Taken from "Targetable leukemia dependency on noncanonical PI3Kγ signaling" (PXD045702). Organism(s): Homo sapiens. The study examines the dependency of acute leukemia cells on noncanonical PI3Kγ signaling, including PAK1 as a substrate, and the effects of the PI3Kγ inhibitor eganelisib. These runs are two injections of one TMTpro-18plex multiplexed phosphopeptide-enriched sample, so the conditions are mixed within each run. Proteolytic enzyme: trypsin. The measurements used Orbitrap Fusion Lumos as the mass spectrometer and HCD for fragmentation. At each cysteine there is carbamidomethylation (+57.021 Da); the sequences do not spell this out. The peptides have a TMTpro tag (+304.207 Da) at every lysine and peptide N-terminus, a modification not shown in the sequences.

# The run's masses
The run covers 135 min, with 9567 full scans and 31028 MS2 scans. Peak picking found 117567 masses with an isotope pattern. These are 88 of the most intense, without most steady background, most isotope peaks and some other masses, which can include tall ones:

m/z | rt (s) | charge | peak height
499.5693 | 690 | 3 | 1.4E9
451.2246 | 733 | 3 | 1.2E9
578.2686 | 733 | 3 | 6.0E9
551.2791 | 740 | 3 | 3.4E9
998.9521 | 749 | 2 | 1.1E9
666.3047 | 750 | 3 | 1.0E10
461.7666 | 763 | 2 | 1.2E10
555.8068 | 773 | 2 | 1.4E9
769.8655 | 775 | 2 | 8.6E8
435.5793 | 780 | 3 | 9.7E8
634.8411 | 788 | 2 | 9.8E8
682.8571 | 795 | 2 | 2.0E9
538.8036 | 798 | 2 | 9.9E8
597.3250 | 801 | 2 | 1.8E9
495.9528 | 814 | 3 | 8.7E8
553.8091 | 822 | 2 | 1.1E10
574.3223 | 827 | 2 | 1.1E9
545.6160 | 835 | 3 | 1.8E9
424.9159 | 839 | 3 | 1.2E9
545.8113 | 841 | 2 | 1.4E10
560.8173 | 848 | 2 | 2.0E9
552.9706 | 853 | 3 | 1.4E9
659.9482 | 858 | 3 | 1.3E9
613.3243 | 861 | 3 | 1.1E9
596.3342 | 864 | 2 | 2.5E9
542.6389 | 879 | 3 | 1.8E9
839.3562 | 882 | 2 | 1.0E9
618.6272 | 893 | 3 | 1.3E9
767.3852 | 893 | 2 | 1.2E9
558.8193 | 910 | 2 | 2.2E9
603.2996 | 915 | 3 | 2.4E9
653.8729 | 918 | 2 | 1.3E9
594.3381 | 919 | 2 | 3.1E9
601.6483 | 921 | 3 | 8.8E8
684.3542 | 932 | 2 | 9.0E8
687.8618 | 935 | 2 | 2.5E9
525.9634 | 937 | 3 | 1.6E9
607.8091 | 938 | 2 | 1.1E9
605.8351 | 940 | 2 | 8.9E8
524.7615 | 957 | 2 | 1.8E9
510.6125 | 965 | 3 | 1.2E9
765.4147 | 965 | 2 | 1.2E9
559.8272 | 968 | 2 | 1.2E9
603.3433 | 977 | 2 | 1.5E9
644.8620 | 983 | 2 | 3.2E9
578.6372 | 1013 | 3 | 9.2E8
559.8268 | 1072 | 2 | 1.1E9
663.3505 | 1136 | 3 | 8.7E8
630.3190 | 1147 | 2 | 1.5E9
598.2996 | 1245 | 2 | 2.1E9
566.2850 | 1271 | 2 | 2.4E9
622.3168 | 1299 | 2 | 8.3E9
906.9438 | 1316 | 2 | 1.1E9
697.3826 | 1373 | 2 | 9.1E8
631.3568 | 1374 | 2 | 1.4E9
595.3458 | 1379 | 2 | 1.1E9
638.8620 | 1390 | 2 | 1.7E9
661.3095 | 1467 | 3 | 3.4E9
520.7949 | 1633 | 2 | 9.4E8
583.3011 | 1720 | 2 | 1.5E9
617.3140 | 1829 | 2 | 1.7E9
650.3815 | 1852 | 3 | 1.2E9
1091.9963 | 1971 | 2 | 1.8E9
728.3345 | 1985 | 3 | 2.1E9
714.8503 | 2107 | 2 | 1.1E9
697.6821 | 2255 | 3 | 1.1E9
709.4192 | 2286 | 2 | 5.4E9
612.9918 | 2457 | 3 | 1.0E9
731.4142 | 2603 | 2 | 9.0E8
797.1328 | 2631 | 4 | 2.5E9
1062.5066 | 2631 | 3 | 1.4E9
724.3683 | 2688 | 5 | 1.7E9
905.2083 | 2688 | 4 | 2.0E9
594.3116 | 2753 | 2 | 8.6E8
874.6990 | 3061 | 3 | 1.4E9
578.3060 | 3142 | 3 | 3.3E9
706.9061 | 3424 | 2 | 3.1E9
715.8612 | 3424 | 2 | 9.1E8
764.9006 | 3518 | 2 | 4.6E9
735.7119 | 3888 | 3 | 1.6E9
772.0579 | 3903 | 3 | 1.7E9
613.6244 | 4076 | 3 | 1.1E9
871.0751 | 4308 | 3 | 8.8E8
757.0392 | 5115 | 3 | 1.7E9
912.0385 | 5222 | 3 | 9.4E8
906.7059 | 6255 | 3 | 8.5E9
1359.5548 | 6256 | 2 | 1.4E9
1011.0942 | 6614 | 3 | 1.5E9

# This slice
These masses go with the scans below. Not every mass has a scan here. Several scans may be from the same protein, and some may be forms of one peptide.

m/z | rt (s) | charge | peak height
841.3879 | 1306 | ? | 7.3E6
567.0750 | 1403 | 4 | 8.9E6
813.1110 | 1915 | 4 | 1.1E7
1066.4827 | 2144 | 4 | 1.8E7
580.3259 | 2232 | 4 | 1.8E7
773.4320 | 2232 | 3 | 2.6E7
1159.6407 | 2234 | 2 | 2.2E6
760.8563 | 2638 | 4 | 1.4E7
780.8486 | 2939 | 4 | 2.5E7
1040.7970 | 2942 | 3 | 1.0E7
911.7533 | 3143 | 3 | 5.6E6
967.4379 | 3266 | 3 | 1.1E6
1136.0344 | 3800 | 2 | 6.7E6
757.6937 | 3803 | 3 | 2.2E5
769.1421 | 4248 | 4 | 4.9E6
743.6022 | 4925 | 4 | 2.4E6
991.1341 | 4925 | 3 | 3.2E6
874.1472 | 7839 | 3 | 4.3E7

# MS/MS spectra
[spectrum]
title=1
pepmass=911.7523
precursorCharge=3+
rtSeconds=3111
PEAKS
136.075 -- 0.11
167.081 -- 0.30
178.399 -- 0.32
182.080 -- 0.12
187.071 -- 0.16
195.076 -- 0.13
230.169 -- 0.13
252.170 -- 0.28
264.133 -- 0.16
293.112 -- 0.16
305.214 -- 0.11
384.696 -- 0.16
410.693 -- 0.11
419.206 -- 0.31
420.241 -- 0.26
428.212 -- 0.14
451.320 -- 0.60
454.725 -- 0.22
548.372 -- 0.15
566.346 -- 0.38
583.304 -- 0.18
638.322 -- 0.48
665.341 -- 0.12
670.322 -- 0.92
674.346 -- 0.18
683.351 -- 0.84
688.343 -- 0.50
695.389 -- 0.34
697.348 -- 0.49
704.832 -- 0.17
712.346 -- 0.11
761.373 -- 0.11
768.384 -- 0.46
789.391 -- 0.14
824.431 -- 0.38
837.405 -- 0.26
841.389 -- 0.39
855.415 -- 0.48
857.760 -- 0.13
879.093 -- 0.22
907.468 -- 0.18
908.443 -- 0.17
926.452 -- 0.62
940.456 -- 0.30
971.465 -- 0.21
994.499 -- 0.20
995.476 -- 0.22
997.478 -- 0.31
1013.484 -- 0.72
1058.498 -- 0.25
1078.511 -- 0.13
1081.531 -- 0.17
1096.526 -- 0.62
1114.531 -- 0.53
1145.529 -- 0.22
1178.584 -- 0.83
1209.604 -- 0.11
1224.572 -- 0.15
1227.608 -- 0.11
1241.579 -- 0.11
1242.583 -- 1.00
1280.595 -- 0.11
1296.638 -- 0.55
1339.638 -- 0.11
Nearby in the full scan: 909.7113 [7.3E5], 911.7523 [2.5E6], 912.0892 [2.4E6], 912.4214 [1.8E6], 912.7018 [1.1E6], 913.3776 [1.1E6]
Call: DYNASASTIS[Phospho]PPSSM[Oxidation]EEDK 0.99
Source protein: Microtubule-associated protein 1B (MAP1B, P46821)
Peak identities:
- 136.075: immonium Y
- 305.214: whole tag
- 420.241: b1
- 451.320: y1
- 566.346: y2
- 583.304: b2
- 638.322: y9-CH4SO++
- 670.322: y9++
- 695.389: y3
- 697.348: b3
- 704.832: y10-H3PO4++
- 761.373: y11-H3PO4++
- 768.384: b4
- 824.431: y4
- 837.405: b5-H2O
- 855.415: b5
- 879.093: prec-H3PO4+++
- 907.468: y5-CH4SO
- 908.443: b6-H2O
- 926.452: b6
- 971.465: y5
- 994.499: y6-CH4SO
- 995.476: b7-H2O
- 1013.484: b7
- 1058.498: y6
- 1081.531: y7-CH4SO
- 1096.526: b8-H2O
- 1114.531: b8
- 1145.529: y7
- 1178.584: y8-CH4SO
- 1209.604: b9-H2O
- 1224.572: y8-H2O
- 1227.608: b9
- 1242.583: y8
- 1296.638: b10-H3PO4
- 1339.638: y9

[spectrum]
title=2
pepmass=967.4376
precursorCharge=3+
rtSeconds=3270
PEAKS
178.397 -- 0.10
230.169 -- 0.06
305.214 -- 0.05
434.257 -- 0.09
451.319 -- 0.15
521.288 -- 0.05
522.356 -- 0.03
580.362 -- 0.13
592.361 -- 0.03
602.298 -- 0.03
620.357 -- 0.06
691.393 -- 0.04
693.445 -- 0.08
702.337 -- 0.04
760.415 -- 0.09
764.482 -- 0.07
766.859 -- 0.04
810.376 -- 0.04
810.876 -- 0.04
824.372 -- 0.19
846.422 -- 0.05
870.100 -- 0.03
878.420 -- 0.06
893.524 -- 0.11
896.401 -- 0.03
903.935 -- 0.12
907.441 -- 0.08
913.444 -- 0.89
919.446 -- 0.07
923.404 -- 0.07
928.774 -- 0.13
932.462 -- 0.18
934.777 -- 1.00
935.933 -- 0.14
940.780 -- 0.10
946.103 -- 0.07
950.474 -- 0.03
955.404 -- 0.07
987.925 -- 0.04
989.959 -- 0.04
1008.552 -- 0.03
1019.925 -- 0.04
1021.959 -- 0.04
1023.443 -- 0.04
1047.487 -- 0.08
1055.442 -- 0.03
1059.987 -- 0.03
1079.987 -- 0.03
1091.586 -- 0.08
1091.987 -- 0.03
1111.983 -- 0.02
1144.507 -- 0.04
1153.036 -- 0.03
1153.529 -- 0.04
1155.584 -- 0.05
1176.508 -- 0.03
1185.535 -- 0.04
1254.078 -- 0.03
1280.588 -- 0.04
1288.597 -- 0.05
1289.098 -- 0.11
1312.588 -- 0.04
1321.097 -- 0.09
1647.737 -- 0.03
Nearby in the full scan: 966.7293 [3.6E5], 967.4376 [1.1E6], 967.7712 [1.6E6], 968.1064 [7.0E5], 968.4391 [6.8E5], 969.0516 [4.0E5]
Call: ESVAS[Phospho]GDDRAEEDM[Oxidation]DEAIEK 0.99
Source protein: Microtubule-associated protein 1B (MAP1B, P46821)
Peak identities:
- 305.214: whole tag
- 434.257: b1
- 451.319: y1
- 521.288: b2
- 580.362: y2
- 592.361: a3
- 602.298: b9-H3PO4++
- 620.357: b3
- 691.393: b4
- 693.445: y3
- 702.337: b11-H3PO4++
- 760.415: b5-H3PO4
- 764.482: y4
- 766.859: b12-H3PO4++
- 824.372: b13-H3PO4++
- 846.422: y12-CH4SO++
- 878.420: y12++
- 893.524: y5
- 903.935: y13-CH4SO++
- 932.462: b7-H3PO4
- 934.777: prec-H3PO4+++
- 935.933: y13++
- 946.103: prec-CH4SO+++
- 955.404: b15-H3PO4++
- 989.959: y15-CH4SO++
- 1008.552: y6
- 1019.925: b16-H3PO4++
- 1021.959: y15++
- 1047.487: b8-H3PO4
- 1055.442: b17-H3PO4++
- 1091.586: y7-CH4SO
- 1091.987: y17-H3PO4++
- 1111.983: b18-H3PO4++
- 1155.584: y7
- 1176.508: b19-H3PO4++
- 1647.737: b13-H3PO4

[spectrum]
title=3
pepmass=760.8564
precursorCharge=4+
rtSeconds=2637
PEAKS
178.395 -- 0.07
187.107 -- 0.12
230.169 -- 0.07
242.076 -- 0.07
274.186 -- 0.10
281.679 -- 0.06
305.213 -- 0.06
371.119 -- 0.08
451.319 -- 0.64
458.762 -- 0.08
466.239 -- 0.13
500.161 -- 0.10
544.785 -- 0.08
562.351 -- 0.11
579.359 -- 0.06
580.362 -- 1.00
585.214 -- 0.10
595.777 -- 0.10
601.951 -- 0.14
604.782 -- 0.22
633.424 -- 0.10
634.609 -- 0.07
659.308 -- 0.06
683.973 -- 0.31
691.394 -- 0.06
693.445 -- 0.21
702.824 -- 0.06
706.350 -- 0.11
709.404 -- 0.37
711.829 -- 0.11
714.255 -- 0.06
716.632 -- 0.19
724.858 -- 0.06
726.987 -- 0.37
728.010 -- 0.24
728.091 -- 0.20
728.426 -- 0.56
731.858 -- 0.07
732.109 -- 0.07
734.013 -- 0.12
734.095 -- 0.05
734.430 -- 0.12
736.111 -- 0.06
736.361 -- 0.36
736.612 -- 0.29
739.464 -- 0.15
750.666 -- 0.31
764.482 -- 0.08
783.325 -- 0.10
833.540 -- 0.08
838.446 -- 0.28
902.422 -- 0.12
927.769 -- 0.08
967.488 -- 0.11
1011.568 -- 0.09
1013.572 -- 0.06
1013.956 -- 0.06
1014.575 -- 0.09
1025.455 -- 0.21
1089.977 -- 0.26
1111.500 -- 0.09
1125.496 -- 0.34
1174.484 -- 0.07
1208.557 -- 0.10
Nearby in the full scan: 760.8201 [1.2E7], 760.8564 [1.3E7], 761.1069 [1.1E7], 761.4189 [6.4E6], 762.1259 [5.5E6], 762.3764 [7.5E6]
Compared with scan 2, this peptide measures about 140.11 Da heavier. Recurring here: that scan's y1, y2, y3 and y4.
Call: RESVAS[Phospho]GDDRAEEDMDEAIEK 0.65; or RES[Phospho]VASGDDRAEEDMDEAIEK 0.20
Same sequence; the site is what is uncertain.
Source protein: Microtubule-associated protein 1B (MAP1B, P46821)
Peak identities (top candidate):
- 281.679: y2-H2O++
- 305.213: whole tag
- 451.319: y1
- 458.762: b6-H3PO4++
- 544.785: b8-H3PO4++
- 562.351: y2-H2O
- 580.362: y2
- 634.609: b14+++
- 693.445: y3
- 716.632: b16+++
- 736.361: prec-H3PO4++++
- 736.612: prec-H3PO4++++ isotope
- 764.482: y4
- 783.325: b18+++
- 902.422: b14-H3PO4++
- 1013.956: y15++
- 1025.455: b16-H3PO4++
- 1089.977: b17-H3PO4++
- 1125.496: b18-H3PO4++
- 1174.484: b18++

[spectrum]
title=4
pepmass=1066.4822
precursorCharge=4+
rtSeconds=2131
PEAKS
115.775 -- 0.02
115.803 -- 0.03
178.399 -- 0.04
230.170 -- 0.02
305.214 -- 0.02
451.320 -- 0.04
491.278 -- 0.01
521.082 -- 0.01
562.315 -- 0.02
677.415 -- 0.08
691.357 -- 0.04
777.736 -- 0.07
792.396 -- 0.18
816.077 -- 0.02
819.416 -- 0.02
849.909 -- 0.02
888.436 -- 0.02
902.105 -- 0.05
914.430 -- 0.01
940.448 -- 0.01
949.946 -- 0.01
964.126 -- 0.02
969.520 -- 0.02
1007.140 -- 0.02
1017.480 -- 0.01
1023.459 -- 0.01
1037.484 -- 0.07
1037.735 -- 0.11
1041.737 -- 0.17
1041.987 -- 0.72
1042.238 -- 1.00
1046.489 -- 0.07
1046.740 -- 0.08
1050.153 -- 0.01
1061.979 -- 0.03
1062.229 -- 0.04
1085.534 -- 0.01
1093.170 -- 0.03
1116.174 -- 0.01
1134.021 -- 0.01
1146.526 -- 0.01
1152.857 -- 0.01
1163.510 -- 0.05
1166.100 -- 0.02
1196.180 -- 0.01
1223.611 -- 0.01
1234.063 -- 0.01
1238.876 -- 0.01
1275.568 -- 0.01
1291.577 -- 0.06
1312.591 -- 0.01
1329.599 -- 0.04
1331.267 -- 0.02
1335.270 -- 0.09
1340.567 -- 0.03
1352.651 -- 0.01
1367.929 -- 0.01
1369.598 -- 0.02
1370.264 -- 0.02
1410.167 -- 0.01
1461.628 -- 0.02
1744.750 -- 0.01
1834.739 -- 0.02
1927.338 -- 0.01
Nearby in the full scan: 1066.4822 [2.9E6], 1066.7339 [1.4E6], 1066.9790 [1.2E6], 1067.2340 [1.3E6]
Call: GEAEQS[Phospho]EEEADEEDKAEDAREEEYEPEK 0.99
Source protein: Microtubule-associated protein 1B (MAP1B, P46821)
Peak identities:
- 305.214: whole tag
- 451.320: y1
- 491.278: b2
- 562.315: b3
- 677.415: y3
- 691.357: b4
- 777.736: y14+++
- 792.396: y10++
- 816.077: y15+++
- 819.416: b5
- 849.909: y11++
- 888.436: b6-H3PO4
- 902.105: y17+++
- 914.430: y12++
- 940.448: y18+++
- 949.946: y13++
- 964.126: y19+++
- 969.520: y5
- 1007.140: y20+++
- 1017.480: b7-H3PO4
- 1041.987: prec-H3PO4++++
- 1042.238: prec-H3PO4++++ isotope
- 1050.153: y21+++
- 1061.979: prec-H2O++++
- 1062.229: prec-NH3++++
- 1093.170: y22+++
- 1134.021: b15-H3PO4++
- 1146.526: b8-H3PO4
- 1166.100: y14++
- 1196.180: b25+++
- 1223.611: y15++
- 1234.063: b17-H3PO4++
- 1275.568: b9-H3PO4
- 1291.577: b18-H3PO4++
- 1340.567: b18++
- 1352.651: y17++
- 1410.167: y18++
- 1461.628: b11-H3PO4
- 1744.750: b25-H3PO4++
- 1834.739: b14-H3PO4

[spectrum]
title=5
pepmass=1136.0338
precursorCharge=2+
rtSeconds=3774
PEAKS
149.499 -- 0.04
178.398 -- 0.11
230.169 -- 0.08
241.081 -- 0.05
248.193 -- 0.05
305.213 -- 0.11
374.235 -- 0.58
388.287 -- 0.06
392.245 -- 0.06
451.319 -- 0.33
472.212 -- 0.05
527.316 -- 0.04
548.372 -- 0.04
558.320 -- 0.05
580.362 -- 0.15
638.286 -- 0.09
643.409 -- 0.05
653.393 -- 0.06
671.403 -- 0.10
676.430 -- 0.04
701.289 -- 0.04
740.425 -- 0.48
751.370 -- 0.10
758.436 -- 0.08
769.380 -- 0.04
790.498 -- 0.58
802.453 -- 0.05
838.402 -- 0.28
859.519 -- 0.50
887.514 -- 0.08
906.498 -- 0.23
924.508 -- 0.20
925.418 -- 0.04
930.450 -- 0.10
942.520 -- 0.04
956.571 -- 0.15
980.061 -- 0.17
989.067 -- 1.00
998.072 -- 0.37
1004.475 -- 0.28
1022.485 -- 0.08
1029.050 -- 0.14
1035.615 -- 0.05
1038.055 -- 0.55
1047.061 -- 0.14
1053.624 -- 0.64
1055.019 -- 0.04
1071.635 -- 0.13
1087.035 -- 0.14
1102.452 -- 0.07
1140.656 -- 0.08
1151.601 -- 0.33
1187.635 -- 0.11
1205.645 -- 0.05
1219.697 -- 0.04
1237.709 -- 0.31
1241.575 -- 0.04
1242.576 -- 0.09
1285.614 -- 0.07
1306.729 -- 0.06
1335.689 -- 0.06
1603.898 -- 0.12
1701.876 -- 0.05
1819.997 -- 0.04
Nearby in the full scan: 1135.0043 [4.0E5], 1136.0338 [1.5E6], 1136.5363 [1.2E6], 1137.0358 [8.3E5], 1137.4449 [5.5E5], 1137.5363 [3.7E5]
Call: S[Phospho]PSLS[Phospho]PSPPS[Phospho]PLEK 0.99
Source protein: Microtubule-associated protein 1B (MAP1B, P46821)
Peak identities:
- 305.213: whole tag
- 451.319: y1
- 472.212: b1
- 527.316: y7-H3PO4++
- 558.320: b3-H3PO4
- 580.362: y2
- 638.286: b3-H2O
- 671.403: b4-H3PO4
- 701.289: int PPS[Phospho]PLE
- 751.370: b4-H2O
- 769.380: b4
- 790.498: y4
- 838.402: b5-H3PO4
- 859.519: y5-H3PO4
- 956.571: y6-H3PO4
- 1022.485: b7-H3PO4
- 1053.624: y7-H3PO4
- 1087.035: prec-H3PO4++
- 1102.452: b7-H2O
- 1140.656: y8-H3PO4
- 1151.601: y7
- 1237.709: y9-H3PO4
- 1335.689: y9
- 1701.876: y13-H3PO4

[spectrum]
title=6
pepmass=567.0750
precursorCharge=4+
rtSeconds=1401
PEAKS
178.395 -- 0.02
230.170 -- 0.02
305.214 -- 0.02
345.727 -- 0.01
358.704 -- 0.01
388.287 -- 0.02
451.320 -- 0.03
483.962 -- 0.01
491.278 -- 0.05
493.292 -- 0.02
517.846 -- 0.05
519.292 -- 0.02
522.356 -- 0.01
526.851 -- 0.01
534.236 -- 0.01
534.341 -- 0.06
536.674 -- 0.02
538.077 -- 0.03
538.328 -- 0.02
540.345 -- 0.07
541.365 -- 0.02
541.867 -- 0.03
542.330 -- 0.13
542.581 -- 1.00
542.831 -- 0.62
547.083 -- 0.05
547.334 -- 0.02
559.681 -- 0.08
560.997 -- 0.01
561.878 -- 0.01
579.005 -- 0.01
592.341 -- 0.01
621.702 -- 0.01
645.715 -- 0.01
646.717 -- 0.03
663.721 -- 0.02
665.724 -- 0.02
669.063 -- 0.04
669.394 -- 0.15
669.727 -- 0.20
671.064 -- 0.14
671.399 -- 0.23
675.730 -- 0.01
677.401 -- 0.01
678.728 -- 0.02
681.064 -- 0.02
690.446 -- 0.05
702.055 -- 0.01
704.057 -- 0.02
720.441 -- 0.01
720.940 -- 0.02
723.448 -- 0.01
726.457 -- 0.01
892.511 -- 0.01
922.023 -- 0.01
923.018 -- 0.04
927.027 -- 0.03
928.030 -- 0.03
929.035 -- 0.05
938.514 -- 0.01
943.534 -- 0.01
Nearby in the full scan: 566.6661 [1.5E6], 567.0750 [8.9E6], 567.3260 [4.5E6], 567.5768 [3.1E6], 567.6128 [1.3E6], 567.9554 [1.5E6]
Call: ADS[Phospho]RESLKPAAK 0.75
Source protein: Microtubule-associated protein 1B (MAP1B, P46821), if the peptide is right
Peak identities:
- 305.214: whole tag
- 345.727: y4++
- 358.704: b4-H3PO4++
- 451.320: y1
- 491.278: b2
- 522.356: y2
- 536.674: y9+++
- 542.581: prec-H3PO4++++
- 542.831: prec-H3PO4++++ isotope
- 561.878: y5++
- 592.341: y10+++
- 690.446: y4
- 726.457: y8++

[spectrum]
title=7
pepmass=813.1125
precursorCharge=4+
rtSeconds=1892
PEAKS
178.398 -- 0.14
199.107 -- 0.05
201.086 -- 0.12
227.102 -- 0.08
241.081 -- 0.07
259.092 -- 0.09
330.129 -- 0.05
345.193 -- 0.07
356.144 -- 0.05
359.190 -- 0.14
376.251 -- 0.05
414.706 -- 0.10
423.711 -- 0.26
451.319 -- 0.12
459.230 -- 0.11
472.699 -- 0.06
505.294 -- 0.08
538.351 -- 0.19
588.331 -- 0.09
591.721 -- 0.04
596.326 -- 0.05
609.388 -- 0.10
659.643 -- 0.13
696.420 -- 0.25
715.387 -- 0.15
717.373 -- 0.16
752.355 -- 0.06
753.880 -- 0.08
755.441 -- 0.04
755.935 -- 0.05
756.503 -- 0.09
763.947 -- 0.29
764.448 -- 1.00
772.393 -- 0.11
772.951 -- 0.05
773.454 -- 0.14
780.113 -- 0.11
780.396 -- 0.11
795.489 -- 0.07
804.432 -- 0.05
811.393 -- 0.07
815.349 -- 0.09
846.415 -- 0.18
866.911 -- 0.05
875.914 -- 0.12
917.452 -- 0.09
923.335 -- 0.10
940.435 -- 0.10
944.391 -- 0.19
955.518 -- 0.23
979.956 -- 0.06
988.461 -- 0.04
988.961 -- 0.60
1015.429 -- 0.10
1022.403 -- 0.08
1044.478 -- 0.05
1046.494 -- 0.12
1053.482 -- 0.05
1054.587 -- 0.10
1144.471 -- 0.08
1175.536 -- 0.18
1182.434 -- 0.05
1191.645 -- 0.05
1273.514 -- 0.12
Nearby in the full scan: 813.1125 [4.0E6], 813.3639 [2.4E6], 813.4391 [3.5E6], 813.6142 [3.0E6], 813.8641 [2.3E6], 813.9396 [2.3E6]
Call: AET[Phospho]EEAEEPEEDGEEHVCVSASK 0.99
Source protein: Microtubule-associated protein 1B (MAP1B, P46821)
Peak identities:
- 199.107: int EP-CO
- 201.086: int EA
- 227.102: int EP
- 241.081: int EE-H2O
- 259.092: int EE
- 330.129: int EEA
- 356.144: int EEP
- 376.251: b1
- 451.319: y1
- 505.294: b2
- 538.351: y2
- 588.331: b3-H3PO4
- 596.326: y8++
- 609.388: y3
- 659.643: y15+++
- 696.420: y4
- 717.373: b4-H3PO4
- 753.880: y11++
- 795.489: y5
- 811.393: y12++
- 815.349: b4
- 846.415: b5-H3PO4
- 866.911: y13-H2O++
- 875.914: y13++
- 917.452: b6-H3PO4
- 940.435: y14++
- 944.391: b5
- 955.518: y6
- 979.956: y15-H2O++
- 988.961: y15++
- 1015.429: b6
- 1044.478: y16-H2O++
- 1046.494: b7-H3PO4
- 1053.482: y16++
- 1054.587: y7
- 1144.471: b7
- 1175.536: b8-H3PO4
- 1191.645: y8
- 1273.514: b8

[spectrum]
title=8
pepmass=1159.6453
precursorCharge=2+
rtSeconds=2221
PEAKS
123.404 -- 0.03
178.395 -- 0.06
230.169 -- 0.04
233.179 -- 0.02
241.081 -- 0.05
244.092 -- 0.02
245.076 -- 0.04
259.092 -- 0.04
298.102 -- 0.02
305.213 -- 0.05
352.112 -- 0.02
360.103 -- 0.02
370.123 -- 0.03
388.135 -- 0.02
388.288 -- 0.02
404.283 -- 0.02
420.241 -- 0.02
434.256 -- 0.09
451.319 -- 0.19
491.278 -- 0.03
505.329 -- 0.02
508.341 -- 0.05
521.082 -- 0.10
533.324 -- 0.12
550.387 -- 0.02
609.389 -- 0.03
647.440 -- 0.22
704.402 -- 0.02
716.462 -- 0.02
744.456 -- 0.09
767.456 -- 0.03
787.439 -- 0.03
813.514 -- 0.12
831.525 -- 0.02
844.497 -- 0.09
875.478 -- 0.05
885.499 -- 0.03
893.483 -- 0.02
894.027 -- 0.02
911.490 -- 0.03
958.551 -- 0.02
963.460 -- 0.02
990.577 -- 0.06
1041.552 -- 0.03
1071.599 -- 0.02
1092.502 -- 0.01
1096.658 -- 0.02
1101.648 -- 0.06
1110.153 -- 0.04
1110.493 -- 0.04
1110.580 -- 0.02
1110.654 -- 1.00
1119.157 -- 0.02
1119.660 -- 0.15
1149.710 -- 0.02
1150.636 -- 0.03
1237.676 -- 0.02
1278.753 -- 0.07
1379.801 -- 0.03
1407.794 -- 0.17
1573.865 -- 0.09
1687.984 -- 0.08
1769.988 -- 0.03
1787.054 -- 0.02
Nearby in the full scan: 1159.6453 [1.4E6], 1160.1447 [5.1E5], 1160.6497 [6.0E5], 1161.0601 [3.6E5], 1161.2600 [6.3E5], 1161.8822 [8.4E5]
Call: EVPSKEEPS[Phospho]PVK 0.99
Source protein: Microtubule-associated protein 1B (MAP1B, P46821)
Peak identities:
- 241.081: int EE-H2O
- 259.092: int EE
- 305.213: whole tag
- 434.256: b1
- 451.319: y1
- 505.329: a2
- 533.324: b2
- 550.387: y2
- 647.440: y3
- 704.402: b7++
- 716.462: y4-H3PO4
- 787.439: b9-H3PO4++
- 813.514: y5-H3PO4
- 844.497: y10-H3PO4++
- 875.478: int PSKEE
- 885.499: b11-H3PO4++
- 893.483: y10++
- 894.027: y11-H3PO4++
- 911.490: y5
- 1071.599: y7-H3PO4
- 1110.654: prec-H3PO4++
- 1149.710: b5
- 1150.636: prec-H2O++
- 1278.753: b6
- 1379.801: a7
- 1407.794: b7
- 1573.865: b9-H3PO4
- 1687.984: y10-H3PO4
- 1769.988: b11-H3PO4
- 1787.054: y11-H3PO4

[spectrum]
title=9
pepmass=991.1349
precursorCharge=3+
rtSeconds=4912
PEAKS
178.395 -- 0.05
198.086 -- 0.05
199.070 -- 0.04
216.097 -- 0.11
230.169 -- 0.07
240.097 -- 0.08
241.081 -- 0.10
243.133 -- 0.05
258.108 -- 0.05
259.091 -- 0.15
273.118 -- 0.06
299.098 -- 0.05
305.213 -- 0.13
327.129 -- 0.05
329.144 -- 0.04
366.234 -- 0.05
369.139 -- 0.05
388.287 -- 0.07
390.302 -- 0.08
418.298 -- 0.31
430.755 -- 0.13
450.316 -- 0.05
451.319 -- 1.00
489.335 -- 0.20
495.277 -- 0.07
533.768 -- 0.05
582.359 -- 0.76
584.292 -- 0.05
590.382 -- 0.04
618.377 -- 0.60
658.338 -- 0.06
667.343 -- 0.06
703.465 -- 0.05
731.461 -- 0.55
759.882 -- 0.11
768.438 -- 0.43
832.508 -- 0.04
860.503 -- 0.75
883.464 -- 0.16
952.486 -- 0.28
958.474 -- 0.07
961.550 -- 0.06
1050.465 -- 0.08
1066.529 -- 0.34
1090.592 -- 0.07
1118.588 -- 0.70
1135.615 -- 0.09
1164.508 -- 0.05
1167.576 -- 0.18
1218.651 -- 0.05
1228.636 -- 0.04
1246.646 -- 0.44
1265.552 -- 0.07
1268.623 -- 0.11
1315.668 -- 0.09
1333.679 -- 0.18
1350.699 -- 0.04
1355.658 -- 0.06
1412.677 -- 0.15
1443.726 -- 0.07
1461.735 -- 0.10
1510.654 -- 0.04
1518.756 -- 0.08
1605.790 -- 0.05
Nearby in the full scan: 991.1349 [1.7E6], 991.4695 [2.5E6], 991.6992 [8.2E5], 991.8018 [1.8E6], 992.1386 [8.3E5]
Call: IAELEEEQSQGSTTNS[Phospho]DWMK 0.99
Source protein: Microtubule-associated protein 1B (MAP1B, P46821)
Peak identities:
- 198.086: int QS-H2O
- 216.097: int QS
- 240.097: int EQ-H2O
- 241.081: int EE-H2O
- 243.133: int EL
- 258.108: int EQ
- 259.091: int EE
- 273.118: int SQG
- 305.213: whole tag
- 390.302: a1
- 418.298: b1
- 451.319: y1
- 489.335: b2
- 533.768: y6-H3PO4++
- 582.359: y2
- 584.292: y7-H3PO4++
- 590.382: a3
- 618.377: b3
- 703.465: a4
- 731.461: b4
- 768.438: y3
- 832.508: a5
- 860.503: b5
- 883.464: y4
- 952.486: y5-H3PO4
- 958.474: prec-H3PO4+++
- 1050.465: y5
- 1066.529: y6-H3PO4
- 1090.592: a7
- 1118.588: b7
- 1164.508: y6
- 1167.576: y7-H3PO4
- 1218.651: a8
- 1228.636: b8-H2O
- 1246.646: b8
- 1265.552: y7
- 1268.623: y8-H3PO4
- 1315.668: b9-H2O
- 1333.679: b9
- 1355.658: y9-H3PO4
- 1412.677: y10-H3PO4
- 1443.726: b10-H2O
- 1461.735: b10
- 1510.654: y10
- 1518.756: b11
- 1605.790: b12

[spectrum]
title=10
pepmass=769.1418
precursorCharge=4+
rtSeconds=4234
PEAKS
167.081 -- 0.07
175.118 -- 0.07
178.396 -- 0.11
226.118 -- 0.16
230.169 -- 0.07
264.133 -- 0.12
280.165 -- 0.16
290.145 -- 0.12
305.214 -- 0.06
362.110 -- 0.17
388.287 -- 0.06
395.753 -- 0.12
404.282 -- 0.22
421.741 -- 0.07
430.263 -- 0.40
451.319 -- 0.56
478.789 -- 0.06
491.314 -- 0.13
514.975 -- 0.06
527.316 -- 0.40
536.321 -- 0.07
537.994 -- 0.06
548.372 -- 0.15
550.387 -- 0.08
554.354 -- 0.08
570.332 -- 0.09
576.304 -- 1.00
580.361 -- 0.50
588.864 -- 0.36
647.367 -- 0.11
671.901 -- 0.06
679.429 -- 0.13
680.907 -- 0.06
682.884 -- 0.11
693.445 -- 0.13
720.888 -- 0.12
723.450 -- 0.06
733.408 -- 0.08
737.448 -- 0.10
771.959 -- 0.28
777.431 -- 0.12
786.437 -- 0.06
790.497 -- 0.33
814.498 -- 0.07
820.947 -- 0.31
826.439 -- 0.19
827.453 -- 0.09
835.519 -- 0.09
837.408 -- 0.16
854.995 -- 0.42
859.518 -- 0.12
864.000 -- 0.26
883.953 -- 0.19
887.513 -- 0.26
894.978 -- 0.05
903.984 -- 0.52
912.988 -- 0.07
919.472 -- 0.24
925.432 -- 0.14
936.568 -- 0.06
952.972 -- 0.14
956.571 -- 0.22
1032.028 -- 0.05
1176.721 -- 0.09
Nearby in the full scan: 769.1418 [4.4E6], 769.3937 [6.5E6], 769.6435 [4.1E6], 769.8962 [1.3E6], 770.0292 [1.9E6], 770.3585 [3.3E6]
Compared with scan 5, the neutral mass is about 802.49 Da heavier. Recurring here: scan 5's y1, y2 and y4.
Call: VSPSKS[Phospho]PSLS[Phospho]PSPPS[Phospho]PLEK 0.80; or VSPSKS[Phospho]PSLSPS[Phospho]PPS[Phospho]PLEK 0.10; or VSPSKS[Phospho]PS[Phospho]LSPSPPS[Phospho]PLEK 0.05
Same sequence; the site is what is uncertain.
Source protein: Microtubule-associated protein 1B (MAP1B, P46821)
Peak identities (top candidate):
- 305.214: whole tag
- 362.110: int PPS[Phospho]
- 395.753: y4++
- 404.282: b1
- 430.263: y5-H3PO4++
- 451.319: y1
- 478.789: y6-H3PO4++
- 491.314: b2
- 527.316: y7-H3PO4++
- 554.354: b5++
- 576.304: y7++
- 580.361: y2
- 588.864: b6-H3PO4++
- 680.907: b8-H3PO4++
- 693.445: y3
- 720.888: b8-H2O++
- 737.448: b9-H3PO4++
- 777.431: b9-H2O++
- 786.437: b9++
- 790.497: y4
- 820.947: b10-H3PO4++
- 859.518: y5-H3PO4
- 912.988: b12-H3PO4++
- 952.972: b12-H2O++
- 956.571: y6-H3PO4
- 1176.721: b6-H3PO4

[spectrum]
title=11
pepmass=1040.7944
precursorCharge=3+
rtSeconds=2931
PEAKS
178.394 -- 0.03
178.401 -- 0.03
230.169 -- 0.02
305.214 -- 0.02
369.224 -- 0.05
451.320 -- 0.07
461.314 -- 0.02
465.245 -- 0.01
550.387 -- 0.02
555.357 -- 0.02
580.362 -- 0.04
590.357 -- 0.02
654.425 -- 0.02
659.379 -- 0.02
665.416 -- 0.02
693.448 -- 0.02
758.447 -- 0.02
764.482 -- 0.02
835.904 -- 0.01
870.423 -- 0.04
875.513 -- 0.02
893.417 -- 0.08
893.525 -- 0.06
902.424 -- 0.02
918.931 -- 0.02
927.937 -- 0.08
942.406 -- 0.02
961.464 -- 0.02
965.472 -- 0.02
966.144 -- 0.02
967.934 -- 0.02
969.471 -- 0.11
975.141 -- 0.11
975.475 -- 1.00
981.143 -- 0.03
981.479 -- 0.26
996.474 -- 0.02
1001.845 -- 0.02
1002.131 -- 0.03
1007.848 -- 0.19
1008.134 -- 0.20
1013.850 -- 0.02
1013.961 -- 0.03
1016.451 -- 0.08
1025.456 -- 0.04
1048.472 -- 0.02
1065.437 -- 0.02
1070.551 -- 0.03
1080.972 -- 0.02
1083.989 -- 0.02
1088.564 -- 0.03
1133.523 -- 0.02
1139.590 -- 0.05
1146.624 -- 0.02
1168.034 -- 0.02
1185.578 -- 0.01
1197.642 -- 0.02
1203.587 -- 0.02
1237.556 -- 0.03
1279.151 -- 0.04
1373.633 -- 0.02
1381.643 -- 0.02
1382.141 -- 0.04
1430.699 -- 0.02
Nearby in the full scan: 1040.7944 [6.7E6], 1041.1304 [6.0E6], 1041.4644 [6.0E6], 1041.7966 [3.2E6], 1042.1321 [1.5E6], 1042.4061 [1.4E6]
Relative to scan 2, this peptide measures about 220.07 Da heavier. The peaks in common include scan 2's y1, y2, y3, y4 and y5.
Call: RES[Phospho]VAS[Phospho]GDDRAEEDMDEAIEK 0.99
Source protein: Microtubule-associated protein 1B (MAP1B, P46821)
Peak identities:
- 305.214: whole tag
- 451.320: y1
- 461.314: b1
- 580.362: y2
- 590.357: b2
- 659.379: b3-H3PO4
- 693.448: y3
- 758.447: b4-H3PO4
- 764.482: y4
- 870.423: y12++
- 875.513: y5-H2O
- 893.525: y5
- 918.931: y13-H2O++
- 927.937: y13++
- 942.406: b14-H3PO4++
- 996.474: b6-H3PO4
- 1008.134: prec-H3PO4+++
- 1013.961: y15++
- 1048.472: y16-H3PO4++
- 1065.437: b16-H3PO4++
- 1083.989: y17-H3PO4++
- 1133.523: y18-H3PO4++
- 1139.590: y7

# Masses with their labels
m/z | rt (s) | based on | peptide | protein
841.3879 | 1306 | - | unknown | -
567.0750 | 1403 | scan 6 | ADS[Phospho]RESLKPAAK (uncertain) | MAP1B, if the peptide is right
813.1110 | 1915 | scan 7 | AET[Phospho]EEAEEPEEDGEEHVCVSASK | MAP1B
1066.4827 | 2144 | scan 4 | GEAEQS[Phospho]EEEADEEDKAEDAREEEYEPEK | MAP1B
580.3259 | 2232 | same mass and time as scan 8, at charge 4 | EVPSKEEPS[Phospho]PVK | MAP1B
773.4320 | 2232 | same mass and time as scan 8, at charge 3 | EVPSKEEPS[Phospho]PVK | MAP1B
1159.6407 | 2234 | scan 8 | EVPSKEEPS[Phospho]PVK | MAP1B
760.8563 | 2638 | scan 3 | RESVAS[Phospho]GDDRAEEDMDEAIEK (site uncertain) | MAP1B
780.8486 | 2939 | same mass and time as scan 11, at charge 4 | RES[Phospho]VAS[Phospho]GDDRAEEDMDEAIEK | MAP1B
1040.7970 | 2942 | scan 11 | RES[Phospho]VAS[Phospho]GDDRAEEDMDEAIEK | MAP1B
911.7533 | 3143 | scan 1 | DYNASASTIS[Phospho]PPSSM[Oxidation]EEDK | MAP1B
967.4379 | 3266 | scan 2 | ESVAS[Phospho]GDDRAEEDM[Oxidation]DEAIEK | MAP1B
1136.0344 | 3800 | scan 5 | S[Phospho]PSLS[Phospho]PSPPS[Phospho]PLEK | MAP1B
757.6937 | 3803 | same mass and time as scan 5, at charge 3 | S[Phospho]PSLS[Phospho]PSPPS[Phospho]PLEK | MAP1B
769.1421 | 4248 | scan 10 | VSPSKS[Phospho]PSLS[Phospho]PSPPS[Phospho]PLEK (site uncertain) | MAP1B
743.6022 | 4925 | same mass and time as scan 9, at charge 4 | IAELEEEQSQGSTTNS[Phospho]DWMK | MAP1B
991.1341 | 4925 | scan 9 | IAELEEEQSQGSTTNS[Phospho]DWMK | MAP1B
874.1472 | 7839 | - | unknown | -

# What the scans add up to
- Scans 1, 2, 3, 4, 5, 7, 8, 9, 10 and 11: 9 peptides of Microtubule-associated protein 1B (MAP1B, P46821). These scans cover residues 328-347, 606-617, 946-968, 990-1038, 1199-1217 and 1251-1269 of its 2468 residues. Scan 6 may belong here too.